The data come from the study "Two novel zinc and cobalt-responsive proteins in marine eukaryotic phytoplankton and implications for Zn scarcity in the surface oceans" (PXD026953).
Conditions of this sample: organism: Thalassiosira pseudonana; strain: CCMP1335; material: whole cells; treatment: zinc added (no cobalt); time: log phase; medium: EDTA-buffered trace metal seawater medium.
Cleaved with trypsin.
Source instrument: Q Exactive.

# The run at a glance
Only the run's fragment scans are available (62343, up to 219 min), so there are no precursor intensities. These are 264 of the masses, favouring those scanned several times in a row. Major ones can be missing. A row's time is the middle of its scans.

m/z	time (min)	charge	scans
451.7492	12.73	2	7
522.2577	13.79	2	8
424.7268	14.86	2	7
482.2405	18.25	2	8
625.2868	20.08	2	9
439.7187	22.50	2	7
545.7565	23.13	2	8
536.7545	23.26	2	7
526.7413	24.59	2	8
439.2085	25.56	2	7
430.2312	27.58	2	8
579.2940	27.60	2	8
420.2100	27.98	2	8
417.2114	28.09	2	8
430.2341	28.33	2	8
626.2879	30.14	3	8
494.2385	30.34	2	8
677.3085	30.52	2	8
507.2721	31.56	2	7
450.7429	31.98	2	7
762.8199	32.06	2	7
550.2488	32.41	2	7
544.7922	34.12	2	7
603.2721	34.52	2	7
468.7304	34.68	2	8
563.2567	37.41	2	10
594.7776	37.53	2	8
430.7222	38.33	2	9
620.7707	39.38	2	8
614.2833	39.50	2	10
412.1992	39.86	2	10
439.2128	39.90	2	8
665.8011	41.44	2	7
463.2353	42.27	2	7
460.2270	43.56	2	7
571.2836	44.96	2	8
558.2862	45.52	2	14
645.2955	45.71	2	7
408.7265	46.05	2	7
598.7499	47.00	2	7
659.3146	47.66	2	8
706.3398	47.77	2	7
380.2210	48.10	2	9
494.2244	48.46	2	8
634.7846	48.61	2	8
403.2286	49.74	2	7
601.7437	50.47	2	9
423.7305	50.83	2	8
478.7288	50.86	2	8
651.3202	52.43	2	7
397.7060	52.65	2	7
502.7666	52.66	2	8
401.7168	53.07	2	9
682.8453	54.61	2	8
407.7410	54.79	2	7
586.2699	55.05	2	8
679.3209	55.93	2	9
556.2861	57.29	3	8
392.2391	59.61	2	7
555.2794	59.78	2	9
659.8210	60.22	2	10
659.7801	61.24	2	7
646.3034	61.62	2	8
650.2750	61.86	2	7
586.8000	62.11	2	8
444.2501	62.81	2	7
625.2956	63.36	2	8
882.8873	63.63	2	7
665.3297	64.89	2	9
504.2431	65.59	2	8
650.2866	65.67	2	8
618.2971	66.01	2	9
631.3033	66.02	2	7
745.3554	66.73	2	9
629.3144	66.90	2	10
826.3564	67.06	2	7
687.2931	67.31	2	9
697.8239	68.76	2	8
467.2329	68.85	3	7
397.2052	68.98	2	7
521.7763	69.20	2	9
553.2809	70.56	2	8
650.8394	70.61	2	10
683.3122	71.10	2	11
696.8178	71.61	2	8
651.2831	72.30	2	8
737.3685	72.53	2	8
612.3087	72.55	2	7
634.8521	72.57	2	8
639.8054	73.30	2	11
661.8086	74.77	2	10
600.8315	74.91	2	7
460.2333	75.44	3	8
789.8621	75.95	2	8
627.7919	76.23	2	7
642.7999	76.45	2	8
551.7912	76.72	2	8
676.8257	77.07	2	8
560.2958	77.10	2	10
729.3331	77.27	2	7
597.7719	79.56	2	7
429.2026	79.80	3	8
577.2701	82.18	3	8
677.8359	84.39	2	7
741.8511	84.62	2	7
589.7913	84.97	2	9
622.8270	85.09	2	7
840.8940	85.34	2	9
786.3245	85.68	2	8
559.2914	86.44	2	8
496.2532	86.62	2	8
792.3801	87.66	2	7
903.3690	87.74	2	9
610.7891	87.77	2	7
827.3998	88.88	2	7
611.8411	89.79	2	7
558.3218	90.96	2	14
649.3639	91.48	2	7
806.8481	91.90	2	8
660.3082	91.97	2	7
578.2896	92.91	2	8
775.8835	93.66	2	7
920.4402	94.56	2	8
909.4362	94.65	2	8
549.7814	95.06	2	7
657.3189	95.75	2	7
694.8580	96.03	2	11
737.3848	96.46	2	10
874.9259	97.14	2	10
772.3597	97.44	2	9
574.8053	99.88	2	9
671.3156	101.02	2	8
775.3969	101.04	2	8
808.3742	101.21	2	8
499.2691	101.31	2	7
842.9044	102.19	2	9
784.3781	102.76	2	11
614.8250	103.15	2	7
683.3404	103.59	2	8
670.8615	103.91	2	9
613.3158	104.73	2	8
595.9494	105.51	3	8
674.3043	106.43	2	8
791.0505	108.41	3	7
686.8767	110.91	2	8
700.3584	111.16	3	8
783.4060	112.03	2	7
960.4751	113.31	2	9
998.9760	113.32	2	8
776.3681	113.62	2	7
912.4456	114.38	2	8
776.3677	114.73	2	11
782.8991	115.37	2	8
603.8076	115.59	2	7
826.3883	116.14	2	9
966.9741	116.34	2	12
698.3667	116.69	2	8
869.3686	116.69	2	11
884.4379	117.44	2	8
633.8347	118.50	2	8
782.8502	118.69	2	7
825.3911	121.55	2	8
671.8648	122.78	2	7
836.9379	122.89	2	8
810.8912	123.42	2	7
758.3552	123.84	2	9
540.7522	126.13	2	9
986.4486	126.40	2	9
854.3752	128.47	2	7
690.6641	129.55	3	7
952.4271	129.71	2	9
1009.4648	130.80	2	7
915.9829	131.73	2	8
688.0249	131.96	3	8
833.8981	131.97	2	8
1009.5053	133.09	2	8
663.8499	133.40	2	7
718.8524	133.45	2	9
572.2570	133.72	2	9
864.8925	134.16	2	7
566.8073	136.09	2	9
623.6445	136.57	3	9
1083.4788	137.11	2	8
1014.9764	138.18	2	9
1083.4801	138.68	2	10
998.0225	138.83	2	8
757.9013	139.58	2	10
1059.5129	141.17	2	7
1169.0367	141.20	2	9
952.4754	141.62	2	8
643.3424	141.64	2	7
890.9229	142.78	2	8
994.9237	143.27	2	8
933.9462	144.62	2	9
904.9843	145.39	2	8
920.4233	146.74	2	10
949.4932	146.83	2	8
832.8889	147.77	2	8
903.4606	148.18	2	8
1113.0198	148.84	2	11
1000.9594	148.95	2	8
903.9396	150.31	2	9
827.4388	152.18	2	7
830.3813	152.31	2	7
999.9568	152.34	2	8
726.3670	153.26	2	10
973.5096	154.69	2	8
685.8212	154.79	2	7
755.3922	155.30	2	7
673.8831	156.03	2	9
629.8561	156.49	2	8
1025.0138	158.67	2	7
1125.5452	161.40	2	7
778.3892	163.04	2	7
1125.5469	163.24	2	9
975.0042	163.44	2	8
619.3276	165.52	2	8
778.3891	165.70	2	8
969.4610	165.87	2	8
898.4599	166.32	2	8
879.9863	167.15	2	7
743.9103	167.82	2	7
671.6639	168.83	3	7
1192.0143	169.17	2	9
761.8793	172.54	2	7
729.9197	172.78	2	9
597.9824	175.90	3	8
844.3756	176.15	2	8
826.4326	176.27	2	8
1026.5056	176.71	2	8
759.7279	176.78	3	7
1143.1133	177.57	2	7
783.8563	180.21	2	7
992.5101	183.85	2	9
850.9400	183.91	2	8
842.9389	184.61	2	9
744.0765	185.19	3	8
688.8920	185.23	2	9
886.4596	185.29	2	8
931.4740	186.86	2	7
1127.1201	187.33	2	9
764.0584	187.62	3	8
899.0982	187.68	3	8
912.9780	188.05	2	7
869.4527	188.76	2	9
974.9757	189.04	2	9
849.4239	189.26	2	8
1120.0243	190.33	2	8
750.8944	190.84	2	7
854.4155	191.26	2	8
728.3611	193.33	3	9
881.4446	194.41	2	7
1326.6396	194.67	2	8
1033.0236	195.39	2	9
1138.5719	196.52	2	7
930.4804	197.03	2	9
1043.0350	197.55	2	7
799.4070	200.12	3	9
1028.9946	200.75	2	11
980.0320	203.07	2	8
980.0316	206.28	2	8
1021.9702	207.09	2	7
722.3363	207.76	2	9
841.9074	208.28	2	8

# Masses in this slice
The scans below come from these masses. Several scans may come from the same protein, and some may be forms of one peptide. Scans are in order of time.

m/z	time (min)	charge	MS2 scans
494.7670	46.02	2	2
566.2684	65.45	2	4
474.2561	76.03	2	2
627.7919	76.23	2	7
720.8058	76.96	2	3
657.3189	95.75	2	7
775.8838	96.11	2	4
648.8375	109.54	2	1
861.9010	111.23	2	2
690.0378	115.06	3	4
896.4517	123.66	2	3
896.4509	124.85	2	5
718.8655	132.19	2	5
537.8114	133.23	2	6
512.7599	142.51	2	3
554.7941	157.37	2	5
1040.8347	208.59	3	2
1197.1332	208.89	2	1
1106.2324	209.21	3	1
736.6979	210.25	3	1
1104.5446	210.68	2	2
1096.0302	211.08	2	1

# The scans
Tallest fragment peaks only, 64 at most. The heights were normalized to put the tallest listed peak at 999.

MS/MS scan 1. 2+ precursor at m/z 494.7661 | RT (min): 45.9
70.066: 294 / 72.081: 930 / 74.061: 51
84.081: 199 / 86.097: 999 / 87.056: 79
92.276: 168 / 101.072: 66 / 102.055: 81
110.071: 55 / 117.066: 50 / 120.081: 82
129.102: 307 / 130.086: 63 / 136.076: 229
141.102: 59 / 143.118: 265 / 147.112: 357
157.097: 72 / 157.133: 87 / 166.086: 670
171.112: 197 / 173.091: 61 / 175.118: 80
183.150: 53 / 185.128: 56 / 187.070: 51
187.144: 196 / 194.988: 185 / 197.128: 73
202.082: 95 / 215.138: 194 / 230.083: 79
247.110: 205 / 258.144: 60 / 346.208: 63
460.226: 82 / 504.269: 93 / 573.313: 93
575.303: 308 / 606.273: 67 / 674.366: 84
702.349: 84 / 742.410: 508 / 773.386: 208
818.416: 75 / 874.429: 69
Sequence: LTAELNNGR as its M+1 isotope [probable, 95%]
Protein: Rhamnosyl O-methyltransferase (THAPSDRAFT_10219, B8CDK8, Thalassiosira pseudonana)
Fragment assignments: {"immonium T": 74.061, "immonium L/I": 86.097, "immonium N": 87.056, "immonium E": 102.055, "y1": 175.118, "a2": 187.144, "b2-H2O": 197.128, "b2": 215.138, "y4": 460.226, "y5": 573.313, "y6": 702.349, "y7": 773.386, "y8": 874.429}

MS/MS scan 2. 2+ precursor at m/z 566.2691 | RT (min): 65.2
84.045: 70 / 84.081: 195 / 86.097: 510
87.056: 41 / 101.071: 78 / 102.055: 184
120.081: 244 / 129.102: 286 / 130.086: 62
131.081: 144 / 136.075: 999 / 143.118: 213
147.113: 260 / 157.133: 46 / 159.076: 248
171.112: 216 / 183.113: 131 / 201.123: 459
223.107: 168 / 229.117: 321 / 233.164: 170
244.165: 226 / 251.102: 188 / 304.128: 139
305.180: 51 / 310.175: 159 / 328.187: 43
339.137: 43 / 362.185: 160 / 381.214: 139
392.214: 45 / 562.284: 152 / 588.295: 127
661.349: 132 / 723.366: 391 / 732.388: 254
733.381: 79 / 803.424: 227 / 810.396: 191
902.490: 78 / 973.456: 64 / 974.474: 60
Sequence: ASYSPSFSASK [secure, 99%]
Protein: Uncharacterized protein (THAPSDRAFT_bd258, B8LEE8, Thalassiosira pseudonana)
Fragment assignments: {"immonium K-NH3": 84.081, "immonium F": 120.081, "y1-H2O": 129.102, "y1-NH3": 130.086, "a2": 131.081, "immonium Y": 136.075, "y1": 147.113, "b2": 159.076, "b3-H2O": 304.128, "y3": 305.180, "y7 2+": 362.185, "y4": 392.214, "y7": 723.366, "y8": 810.396, "y9": 973.456}

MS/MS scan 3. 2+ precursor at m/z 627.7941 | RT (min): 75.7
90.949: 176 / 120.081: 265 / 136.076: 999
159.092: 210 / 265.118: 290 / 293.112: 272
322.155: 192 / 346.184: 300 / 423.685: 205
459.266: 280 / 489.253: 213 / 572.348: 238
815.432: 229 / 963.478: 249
Sequence: YEM[Oxidation]NELLNGR [secure, 99%]
Protein: Chlorophyll a-b binding protein, chloroplastic (THAPSDRAFT_bd1160, B8LE60, Thalassiosira pseudonana)
Fragment assignments: {"immonium Y": 136.076, "a2": 265.118, "b2": 293.112, "y3": 346.184, "y4": 459.266, "y5": 572.348, "y7": 815.432}

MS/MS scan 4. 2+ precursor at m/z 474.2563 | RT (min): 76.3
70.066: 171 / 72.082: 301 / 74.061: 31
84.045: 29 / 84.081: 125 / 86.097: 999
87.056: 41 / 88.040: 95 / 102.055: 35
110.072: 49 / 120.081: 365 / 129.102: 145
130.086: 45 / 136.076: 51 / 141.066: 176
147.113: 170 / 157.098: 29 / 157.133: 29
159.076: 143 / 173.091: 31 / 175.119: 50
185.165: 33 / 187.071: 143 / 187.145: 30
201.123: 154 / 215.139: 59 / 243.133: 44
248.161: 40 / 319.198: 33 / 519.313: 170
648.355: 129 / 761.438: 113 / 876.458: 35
Sequence: ADLESLATK [secure, 99%]
Protein: Rhamnosyl O-methyltransferase (THAPSDRAFT_10219, B8CDK8, Thalassiosira pseudonana)
Fragment assignments: {"immonium T": 74.061, "immonium E-H2O": 84.045, "immonium K-NH3": 84.081, "immonium L/I": 86.097, "immonium D": 88.040, "immonium E": 102.055, "y1-H2O": 129.102, "y1-NH3": 130.086, "y1": 147.113, "a2": 159.076, "int(AT)": 173.091, "b2": 187.071, "int(SL)": 201.123, "int(LE-CO)": 215.139, "int(LE)": 243.133, "y2": 248.161, "y3": 319.198, "y5": 519.313, "y6": 648.355, "y7": 761.438, "y8": 876.458}

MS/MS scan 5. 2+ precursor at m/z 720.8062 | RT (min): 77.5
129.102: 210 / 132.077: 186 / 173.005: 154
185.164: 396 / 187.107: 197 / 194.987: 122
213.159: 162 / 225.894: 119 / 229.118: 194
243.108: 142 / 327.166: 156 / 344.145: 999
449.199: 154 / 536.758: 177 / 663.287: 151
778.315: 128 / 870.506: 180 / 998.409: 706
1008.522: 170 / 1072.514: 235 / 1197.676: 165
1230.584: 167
Sequence: LDDVGYDDVGGC[Carbamidomethyl]R [secure, 99%]
Protein: Cell division cycle protein 48 (THAPSDRAFT_267952, B8BPW0, Thalassiosira pseudonana)
Fragment assignments: {"b2": 229.118, "b3": 344.145, "y4": 449.199, "b6": 663.287, "b7": 778.315, "y9": 998.409}

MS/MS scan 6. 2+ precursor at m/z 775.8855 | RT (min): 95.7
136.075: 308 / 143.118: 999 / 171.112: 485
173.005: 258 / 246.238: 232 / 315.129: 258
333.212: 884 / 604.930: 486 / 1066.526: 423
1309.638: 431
Sequence: AVANEC[Carbamidomethyl]QANFISVK [probable, 90%]
Protein: Cell division cycle protein 48 (THAPSDRAFT_267952, B8BPW0, Thalassiosira pseudonana)
Fragment assignments: {"a2": 143.118, "b2": 171.112, "int(ANE)": 315.129, "y3": 333.212, "y9": 1066.526, "y11": 1309.638}

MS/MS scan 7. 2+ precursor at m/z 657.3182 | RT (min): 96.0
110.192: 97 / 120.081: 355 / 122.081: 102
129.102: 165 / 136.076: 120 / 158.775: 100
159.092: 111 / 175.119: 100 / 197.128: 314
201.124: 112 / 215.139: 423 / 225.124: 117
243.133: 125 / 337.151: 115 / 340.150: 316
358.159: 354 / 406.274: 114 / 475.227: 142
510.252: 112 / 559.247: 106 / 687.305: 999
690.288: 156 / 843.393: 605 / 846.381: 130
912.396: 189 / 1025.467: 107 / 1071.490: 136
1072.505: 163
Sequence: EIDIGVPDENGR [secure, 99%]
Protein: Cell division cycle protein 48 (THAPSDRAFT_267952, B8BPW0, Thalassiosira pseudonana)
Fragment assignments: {"y1": 175.119, "int(VP)": 197.128, "a2": 215.139, "b2-H2O": 225.124, "b2": 243.133, "b3-H2O": 340.150, "b3": 358.159, "y4": 475.227, "b5-H2O": 510.252, "y6": 687.305, "y8": 843.393, "y10": 1071.490}

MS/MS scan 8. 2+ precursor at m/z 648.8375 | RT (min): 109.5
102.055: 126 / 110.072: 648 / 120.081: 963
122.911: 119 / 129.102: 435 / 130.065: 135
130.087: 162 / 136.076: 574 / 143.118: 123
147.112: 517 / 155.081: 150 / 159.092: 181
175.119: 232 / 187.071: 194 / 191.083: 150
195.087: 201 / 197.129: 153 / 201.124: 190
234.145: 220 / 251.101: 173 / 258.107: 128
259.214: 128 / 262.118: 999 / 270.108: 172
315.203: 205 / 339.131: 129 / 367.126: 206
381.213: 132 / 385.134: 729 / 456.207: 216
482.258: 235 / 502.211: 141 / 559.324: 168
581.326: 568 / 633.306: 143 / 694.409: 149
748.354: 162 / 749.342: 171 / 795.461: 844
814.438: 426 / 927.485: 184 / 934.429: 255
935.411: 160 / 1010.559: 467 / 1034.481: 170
Sequence: EGTDVTIVTFSK [secure, 99%]
Protein: Pyruvate dehydrogenase E1 component subunit beta (PDHB1, B8LC08, Thalassiosira pseudonana)
Fragment assignments: {"a1": 102.055, "immonium F": 120.081, "y1-H2O": 129.102, "y1-NH3": 130.087, "y1": 147.112, "b2": 187.071, "y2": 234.145, "b3-H2O": 270.108, "y3": 381.213, "b4-H2O": 385.134, "y4": 482.258, "b5": 502.211, "y5": 581.326, "y6": 694.409, "y7": 795.461}

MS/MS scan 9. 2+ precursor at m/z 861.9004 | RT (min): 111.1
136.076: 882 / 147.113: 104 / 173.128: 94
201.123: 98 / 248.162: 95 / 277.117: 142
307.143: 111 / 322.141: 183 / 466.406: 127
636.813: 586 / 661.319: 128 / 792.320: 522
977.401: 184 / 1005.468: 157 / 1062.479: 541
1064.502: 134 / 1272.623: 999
Sequence: TGYEPLGPNSDSAWTK [probable, 90%]
Protein: Chitin-binding type-3 domain-containing protein (THAPSDRAFT_bd1880, B8LEM7, Thalassiosira pseudonana)
Fragment assignments: {"immonium Y": 136.076, "y1": 147.113, "y2": 248.162, "b3": 322.141, "y12 2+": 636.813, "b6": 661.319, "y9": 1005.468, "y10": 1062.479, "y12": 1272.623}

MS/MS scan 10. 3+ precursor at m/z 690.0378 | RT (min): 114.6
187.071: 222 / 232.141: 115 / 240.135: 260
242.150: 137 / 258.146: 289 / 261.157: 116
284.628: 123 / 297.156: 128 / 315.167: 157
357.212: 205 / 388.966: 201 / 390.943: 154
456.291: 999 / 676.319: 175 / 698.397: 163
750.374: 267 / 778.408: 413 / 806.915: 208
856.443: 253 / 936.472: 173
Sequence: ASVVVIGATNRPNSMDPALR [uncertain, 60%]
Protein: Cell division cycle protein 48 (THAPSDRAFT_267952, B8BPW0, Thalassiosira pseudonana), if the peptide is right
Fragment assignments: {"b3-H2O": 240.135, "int(IGA)": 242.150, "b3": 258.146, "b4": 357.212, "y4": 456.291, "y14 2+": 750.374, "b16 2+": 806.915, "y16 2+": 856.443}

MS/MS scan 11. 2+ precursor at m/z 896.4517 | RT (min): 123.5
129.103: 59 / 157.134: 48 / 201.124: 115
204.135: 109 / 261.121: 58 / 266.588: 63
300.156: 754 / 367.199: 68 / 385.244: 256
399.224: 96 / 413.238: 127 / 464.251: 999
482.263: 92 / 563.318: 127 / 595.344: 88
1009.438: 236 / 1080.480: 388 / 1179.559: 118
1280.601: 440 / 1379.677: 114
Sequence: LADIVTVANC[Carbamidomethyl]GDVPYGK [secure, 99%]
Protein: Cell division cycle protein 48 (THAPSDRAFT_267952, B8BPW0, Thalassiosira pseudonana)
Fragment assignments: {"y1-H2O": 129.103, "a2": 157.134, "int(VT)": 201.124, "y2": 204.135, "b3": 300.156, "y3": 367.199, "a4": 385.244, "int(ADIV)": 399.224, "b4": 413.238, "y4": 464.251, "y5": 563.318, "b6-H2O": 595.344, "y9": 1009.438, "y10": 1080.480, "y11": 1179.559, "y12": 1280.601, "y13": 1379.677}

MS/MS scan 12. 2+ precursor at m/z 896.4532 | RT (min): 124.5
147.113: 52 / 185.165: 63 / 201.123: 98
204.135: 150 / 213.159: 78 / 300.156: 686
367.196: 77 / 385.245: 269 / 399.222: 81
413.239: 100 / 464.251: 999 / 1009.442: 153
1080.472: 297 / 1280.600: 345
Same precursor as scan 11. Shared peaks include that scan's b3, b4, y2, y3, y4, y9, y10 and y12.
Sequence: LADIVTVANC[Carbamidomethyl]GDVPYGK [secure, 99%]
Protein: Cell division cycle protein 48 (THAPSDRAFT_267952, B8BPW0, Thalassiosira pseudonana)
Fragment assignments: {"y1": 147.113, "int(IV-CO)": 185.165, "int(VT)": 201.123, "y2": 204.135, "int(IV)": 213.159, "b3": 300.156, "y3": 367.196, "a4": 385.245, "int(ADIV)": 399.222, "b4": 413.239, "y4": 464.251, "y9": 1009.442, "y10": 1080.472, "y12": 1280.600}

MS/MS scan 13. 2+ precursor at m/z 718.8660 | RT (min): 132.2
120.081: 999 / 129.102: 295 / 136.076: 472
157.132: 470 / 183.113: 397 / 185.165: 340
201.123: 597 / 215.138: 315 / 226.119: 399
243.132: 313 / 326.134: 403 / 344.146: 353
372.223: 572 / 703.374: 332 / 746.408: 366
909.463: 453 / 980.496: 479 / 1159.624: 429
Sequence: EVDLAYLAAQTDK [probable, 90%]
Protein: Cell division cycle protein 48 (THAPSDRAFT_267952, B8BPW0, Thalassiosira pseudonana)
Fragment assignments: {"y1-H2O": 129.102, "immonium Y": 136.076, "a2": 201.123, "b3-H2O": 326.134, "b3": 344.146, "y7": 746.408, "y8": 909.463, "y9": 980.496}

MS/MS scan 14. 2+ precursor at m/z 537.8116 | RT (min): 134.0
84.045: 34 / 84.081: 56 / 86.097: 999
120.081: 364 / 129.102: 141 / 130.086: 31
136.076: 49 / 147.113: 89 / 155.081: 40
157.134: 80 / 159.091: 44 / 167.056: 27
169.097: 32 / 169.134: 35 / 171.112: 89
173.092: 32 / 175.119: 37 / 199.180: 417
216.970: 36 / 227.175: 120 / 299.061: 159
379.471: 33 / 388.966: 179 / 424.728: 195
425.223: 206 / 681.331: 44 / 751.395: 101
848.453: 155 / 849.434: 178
Sequence: no peptide assigned

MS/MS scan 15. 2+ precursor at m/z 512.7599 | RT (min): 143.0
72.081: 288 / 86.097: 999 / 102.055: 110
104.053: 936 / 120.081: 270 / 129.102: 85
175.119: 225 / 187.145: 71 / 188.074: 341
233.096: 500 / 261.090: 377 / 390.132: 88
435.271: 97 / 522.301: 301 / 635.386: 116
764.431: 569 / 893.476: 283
Sequence: MEELSLFR [secure, 99%]
Protein: Cell division cycle protein 48 (THAPSDRAFT_267952, B8BPW0, Thalassiosira pseudonana)
Fragment assignments: {"immonium L/I": 86.097, "immonium E": 102.055, "immonium M": 104.053, "immonium F": 120.081, "y1": 175.119, "a2": 233.096, "b2": 261.090, "b3": 390.132, "y3": 435.271, "y4": 522.301, "y5": 635.386, "y6": 764.431, "y7": 893.476}

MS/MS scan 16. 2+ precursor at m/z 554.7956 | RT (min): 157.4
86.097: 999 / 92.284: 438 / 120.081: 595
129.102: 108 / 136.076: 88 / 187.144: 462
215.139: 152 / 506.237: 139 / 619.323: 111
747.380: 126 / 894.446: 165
Sequence: TLFQLMAER [secure, 99%]
Protein: UDP-N-acetylglucosamine diphosphorylase (THAPSDRAFT_36631, B8LBN3, Thalassiosira pseudonana)
Fragment assignments: {"immonium L/I": 86.097, "immonium F": 120.081, "a2": 187.144, "b2": 215.139, "y4": 506.237, "y5": 619.323, "y6": 747.380, "y7": 894.446}

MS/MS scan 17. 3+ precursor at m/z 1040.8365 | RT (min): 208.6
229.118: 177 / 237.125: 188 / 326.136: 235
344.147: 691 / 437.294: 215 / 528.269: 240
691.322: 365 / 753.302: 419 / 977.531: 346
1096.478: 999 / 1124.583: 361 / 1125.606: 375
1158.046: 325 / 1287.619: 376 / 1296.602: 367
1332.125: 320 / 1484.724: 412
Sequence: EVDLAYLAAQTDKFTGADLTEIC[Carbamidomethyl]QSAC[Carbamidomethyl]K as its M+2 isotope [favoured, 75%]; EVDLAYLAAQ[Deamidated]TDKFTGADLTEIC[Carbamidomethyl]QSAC[Carbamidomethyl]K as its M+1 isotope [outside chance, 15%]
Either deamidation, or the instrument picked a heavier isotope.
Protein: Cell division cycle protein 48 (THAPSDRAFT_267952, B8BPW0, Thalassiosira pseudonana)
Fragment assignments (first sequence): {"b2": 229.118, "b3-H2O": 326.136, "b3": 344.147, "b5": 528.269, "b6": 691.322, "y6": 753.302, "y9": 1096.478, "y21 2+": 1158.046}

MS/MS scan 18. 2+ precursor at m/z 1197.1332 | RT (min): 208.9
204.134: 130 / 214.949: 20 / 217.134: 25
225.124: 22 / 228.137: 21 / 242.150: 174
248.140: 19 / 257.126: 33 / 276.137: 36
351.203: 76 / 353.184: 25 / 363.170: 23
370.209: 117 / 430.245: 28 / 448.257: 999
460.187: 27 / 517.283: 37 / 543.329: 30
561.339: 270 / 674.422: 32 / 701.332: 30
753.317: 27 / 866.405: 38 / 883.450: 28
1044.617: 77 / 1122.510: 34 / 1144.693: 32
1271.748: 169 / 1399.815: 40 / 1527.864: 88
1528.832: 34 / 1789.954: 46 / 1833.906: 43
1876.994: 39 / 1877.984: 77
Sequence: IQKFSDFQQGAVQELILPFGK [probable, 90%]
Protein: Limiting CO2-inducible protein B/C beta carbonyic anhydrase domain-containing protein (THAPSDRAFT_bd672, B8LE19, Thalassiosira pseudonana)
Fragment assignments: {"y2": 204.134, "b2-NH3": 225.124, "int(VQ)": 228.137, "b2": 242.150, "int(FQ-CO)": 248.140, "int(QQ)": 257.126, "int(FQ)": 276.137, "y3": 351.203, "y4-H2O": 430.245, "y4": 448.257, "y5": 561.339, "y6": 674.422, "y9": 1044.617, "y12": 1271.748, "y13": 1399.815, "y14": 1527.864, "y16": 1789.954, "y17": 1876.994, "y17 isotope": 1877.984}

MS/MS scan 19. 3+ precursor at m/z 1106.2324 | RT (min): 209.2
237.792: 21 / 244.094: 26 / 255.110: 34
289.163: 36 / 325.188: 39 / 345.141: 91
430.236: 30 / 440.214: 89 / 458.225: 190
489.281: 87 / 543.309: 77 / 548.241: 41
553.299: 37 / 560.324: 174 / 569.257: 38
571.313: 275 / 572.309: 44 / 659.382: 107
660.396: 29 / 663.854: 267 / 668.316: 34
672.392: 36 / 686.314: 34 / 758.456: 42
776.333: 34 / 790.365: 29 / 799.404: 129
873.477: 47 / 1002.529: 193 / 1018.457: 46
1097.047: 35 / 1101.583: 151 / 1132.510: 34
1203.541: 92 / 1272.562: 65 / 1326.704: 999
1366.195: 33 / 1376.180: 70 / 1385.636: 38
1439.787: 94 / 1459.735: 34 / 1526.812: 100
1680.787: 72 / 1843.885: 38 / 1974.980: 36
Sequence: ITGADIPM[Oxidation]PYATDLENASLPQVEDVVATVNR as its M+1 isotope [uncertain, 45%]; ITGADIPMP[Oxidation]YATDLENASLPQVEDVVATVNR as its M+1 isotope [uncertain, 40%]
The peaks do not settle the modification site.
Protein: Pyruvate dehydrogenase E1 component subunit beta (PDHB1, B8LC08, Thalassiosira pseudonana)
Fragment assignments (first sequence): {"int(EN)": 244.094, "y2": 289.163, "b4-H2O": 325.188, "int(TGAD)": 345.141, "b5-H2O": 440.214, "b5": 458.225, "y4": 489.281, "b6-H2O": 553.299, "y5": 560.324, "int(PQVED)": 569.257, "b6": 571.313, "y6": 659.382, "y12 2+": 663.854, "y7": 758.456, "y8": 873.477, "y9": 1002.529, "y10": 1101.583, "y12": 1326.704, "y13": 1439.787, "y14": 1526.812}

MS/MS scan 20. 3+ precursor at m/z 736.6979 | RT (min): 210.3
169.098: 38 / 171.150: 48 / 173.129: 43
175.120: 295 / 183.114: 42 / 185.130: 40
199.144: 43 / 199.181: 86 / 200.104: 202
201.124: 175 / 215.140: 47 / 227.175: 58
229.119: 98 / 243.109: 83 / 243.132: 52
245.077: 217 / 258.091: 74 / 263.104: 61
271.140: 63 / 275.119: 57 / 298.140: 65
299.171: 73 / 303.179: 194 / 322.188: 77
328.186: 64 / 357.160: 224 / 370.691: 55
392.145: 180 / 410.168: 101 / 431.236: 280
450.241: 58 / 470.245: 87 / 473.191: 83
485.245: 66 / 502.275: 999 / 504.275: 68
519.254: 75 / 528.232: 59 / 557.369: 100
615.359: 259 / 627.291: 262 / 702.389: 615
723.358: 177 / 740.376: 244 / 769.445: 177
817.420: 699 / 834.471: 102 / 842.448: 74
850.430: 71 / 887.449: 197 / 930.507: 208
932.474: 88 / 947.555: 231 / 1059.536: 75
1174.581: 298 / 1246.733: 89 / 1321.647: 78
Sequence: QAAPC[Carbamidomethyl]VLFFDELDSIAQQR [secure, 99%]
Protein: Cell division cycle protein 48 (THAPSDRAFT_267952, B8BPW0, Thalassiosira pseudonana)
Fragment assignments: {"int(AP)": 169.098, "int(SI-CO)": 173.129, "y1": 175.120, "int(SI-H2O)": 183.114, "int(IA)": 185.130, "b2": 200.104, "int(SI)": 201.124, "int(EL-CO)": 215.140, "int(LD)": 229.119, "int(EL)": 243.132, "int(DE)": 245.077, "int(PC[Carbamidomethyl])": 258.091, "int(FD)": 263.104, "b3": 271.140, "y2": 303.179, "int(PC[Carbamidomethyl]V)": 357.160, "int(FDE)": 392.145, "y3": 431.236, "int(PC[Carbamidomethyl]VL)": 470.245, "int(DELD)": 473.191, "y4-NH3": 485.245, "y4": 502.275, "b5": 528.232, "y5": 615.359, "b6": 627.291, "y6": 702.389, "b7-NH3": 723.358, "b7": 740.376, "y7": 817.420, "b8": 887.449, "y8": 930.507, "y9": 1059.536, "y10": 1174.581, "y11": 1321.647}

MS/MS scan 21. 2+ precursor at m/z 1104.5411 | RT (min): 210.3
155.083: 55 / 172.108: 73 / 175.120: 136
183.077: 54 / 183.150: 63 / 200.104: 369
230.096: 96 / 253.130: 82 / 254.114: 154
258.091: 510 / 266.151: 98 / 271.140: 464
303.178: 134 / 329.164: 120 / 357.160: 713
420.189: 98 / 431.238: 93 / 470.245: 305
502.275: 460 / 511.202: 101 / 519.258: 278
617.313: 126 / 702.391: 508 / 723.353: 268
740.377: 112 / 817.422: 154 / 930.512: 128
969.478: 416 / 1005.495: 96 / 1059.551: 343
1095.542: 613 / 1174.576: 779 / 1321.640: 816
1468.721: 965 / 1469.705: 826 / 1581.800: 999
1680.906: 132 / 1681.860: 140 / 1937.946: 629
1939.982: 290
Same neutral mass as scan 20, at another charge and at about the same time. Shared peaks include that scan's y3, y4, y6, y7, y8, y9, y10 and y11.
Sequence: QAAPC[Carbamidomethyl]VLFFDELDSIAQQR [secure, 99%]
Protein: Cell division cycle protein 48 (THAPSDRAFT_267952, B8BPW0, Thalassiosira pseudonana)
Fragment assignments: {"a2": 172.108, "y1": 175.120, "b2-NH3": 183.077, "b2": 200.104, "int(PC[Carbamidomethyl]-CO)": 230.096, "b3-H2O": 253.130, "b3-NH3": 254.114, "int(PC[Carbamidomethyl])": 258.091, "b3": 271.140, "y2": 303.178, "int(PC[Carbamidomethyl]V)": 357.160, "y3": 431.238, "int(PC[Carbamidomethyl]VL)": 470.245, "y4": 502.275, "b5-NH3": 511.202, "int(PC[Carbamidomethyl]VLF)": 617.313, "y6": 702.391, "b7-NH3": 723.353, "b7": 740.377, "y7": 817.422, "y8": 930.512, "y16 2+": 969.478, "y9": 1059.551, "parent-H2O 2+": 1095.542, "y10": 1174.576, "y11": 1321.640, "y12": 1468.721, "y13": 1581.800, "y16": 1937.946}

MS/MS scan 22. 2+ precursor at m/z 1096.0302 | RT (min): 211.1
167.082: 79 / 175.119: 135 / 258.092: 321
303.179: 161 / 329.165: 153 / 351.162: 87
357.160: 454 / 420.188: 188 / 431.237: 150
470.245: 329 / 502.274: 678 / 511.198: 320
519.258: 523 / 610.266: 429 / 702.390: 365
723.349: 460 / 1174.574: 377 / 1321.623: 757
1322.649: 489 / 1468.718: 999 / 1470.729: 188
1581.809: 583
Relative to scan 21, the neutral mass is about 17.02 Da lighter. Recurring here: scan 21's y1, y2, y3, y4, y6, y10 and y12. Moved by the same mass: that scan's b7 to 723.349.
Sequence: [Gln->pyro-Glu]-QAAPC[Carbamidomethyl]VLFFDELDSIAQQR [secure, 99%]
Protein: Cell division cycle protein 48 (THAPSDRAFT_267952, B8BPW0, Thalassiosira pseudonana)
Fragment assignments: {"y1": 175.119, "int(PC[Carbamidomethyl])": 258.092, "y2": 303.179, "int(PC[Carbamidomethyl]V)": 357.160, "y3": 431.237, "int(PC[Carbamidomethyl]VL)": 470.245, "y4": 502.274, "b5": 511.198, "b6": 610.266, "y6": 702.390, "b7": 723.349, "y10": 1174.574, "y12": 1468.718}

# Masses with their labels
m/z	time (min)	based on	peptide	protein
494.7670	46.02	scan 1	LTAELNNGR as its M+1 isotope	Rhamnosyl O-methyltransferase (B8CDK8)
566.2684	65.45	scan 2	ASYSPSFSASK	Uncharacterized protein (B8LEE8)
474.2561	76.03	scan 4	ADLESLATK	Rhamnosyl O-methyltransferase (B8CDK8)
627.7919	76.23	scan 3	YEM[Oxidation]NELLNGR	Chlorophyll a-b binding protein, chloroplastic (B8LE60)
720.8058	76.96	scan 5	LDDVGYDDVGGC[Carbamidomethyl]R	Cell division cycle protein 48 (B8BPW0)
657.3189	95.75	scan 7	EIDIGVPDENGR	Cell division cycle protein 48 (B8BPW0)
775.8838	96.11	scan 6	AVANEC[Carbamidomethyl]QANFISVK	Cell division cycle protein 48 (B8BPW0)
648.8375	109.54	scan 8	EGTDVTIVTFSK	PDHB1
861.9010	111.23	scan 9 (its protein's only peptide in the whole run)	TGYEPLGPNSDSAWTK	Chitin-binding type-3 domain-containing protein (B8LEM7) (rests on one peptide)
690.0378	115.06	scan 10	ASVVVIGATNRPNSMDPALR (uncertain)	Cell division cycle protein 48 (B8BPW0), if the peptide is right
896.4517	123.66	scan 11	LADIVTVANC[Carbamidomethyl]GDVPYGK	Cell division cycle protein 48 (B8BPW0)
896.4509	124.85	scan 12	LADIVTVANC[Carbamidomethyl]GDVPYGK	Cell division cycle protein 48 (B8BPW0)
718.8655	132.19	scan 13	EVDLAYLAAQTDK	Cell division cycle protein 48 (B8BPW0)
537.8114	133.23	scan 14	unknown	-
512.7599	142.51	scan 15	MEELSLFR	Cell division cycle protein 48 (B8BPW0)
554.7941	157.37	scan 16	TLFQLMAER	UDP-N-acetylglucosamine diphosphorylase (B8LBN3)
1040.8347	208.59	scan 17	EVDLAYLAAQTDKFTGADLTEIC[Carbamidomethyl]QSAC[Carbamidomethyl]K as its M+2 isotope (uncertain)	Cell division cycle protein 48 (B8BPW0)
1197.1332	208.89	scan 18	IQKFSDFQQGAVQELILPFGK	Limiting CO2-inducible protein B/C beta carbonyic anhydrase domain-containing protein (B8LE19)
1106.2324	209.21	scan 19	ITGADIPM[Oxidation]PYATDLENASLPQVEDVVATVNR as its M+1 isotope (site uncertain)	PDHB1
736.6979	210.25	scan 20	QAAPC[Carbamidomethyl]VLFFDELDSIAQQR	Cell division cycle protein 48 (B8BPW0)
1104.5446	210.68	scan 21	QAAPC[Carbamidomethyl]VLFFDELDSIAQQR	Cell division cycle protein 48 (B8BPW0)
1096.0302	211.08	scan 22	[Gln->pyro-Glu]-QAAPC[Carbamidomethyl]VLFFDELDSIAQQR	Cell division cycle protein 48 (B8BPW0)

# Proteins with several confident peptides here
- Scans 1 and 4: 2 peptides of Rhamnosyl O-methyltransferase (THAPSDRAFT_10219, B8CDK8, Thalassiosira pseudonana). These scans cover residues 34-42 and 197-205 of its 682 residues.
- Scans 5, 6, 7, 11, 12, 13, 15, 17, 20, 21 and 22: 8 peptides of Cell division cycle protein 48 (THAPSDRAFT_267952, B8BPW0, Thalassiosira pseudonana). These scans cover residues 45-52, 95-111, 196-208, 364-375, 528-541, 566-584 and 667-694 of its 811 residues. Scan 10 may belong here too.
- Scans 8 and 19: 2 peptides of Pyruvate dehydrogenase E1 component subunit beta (PDHB1, B8LC08, Thalassiosira pseudonana). These scans cover residues 206-217 and 298-328 of its 336 residues.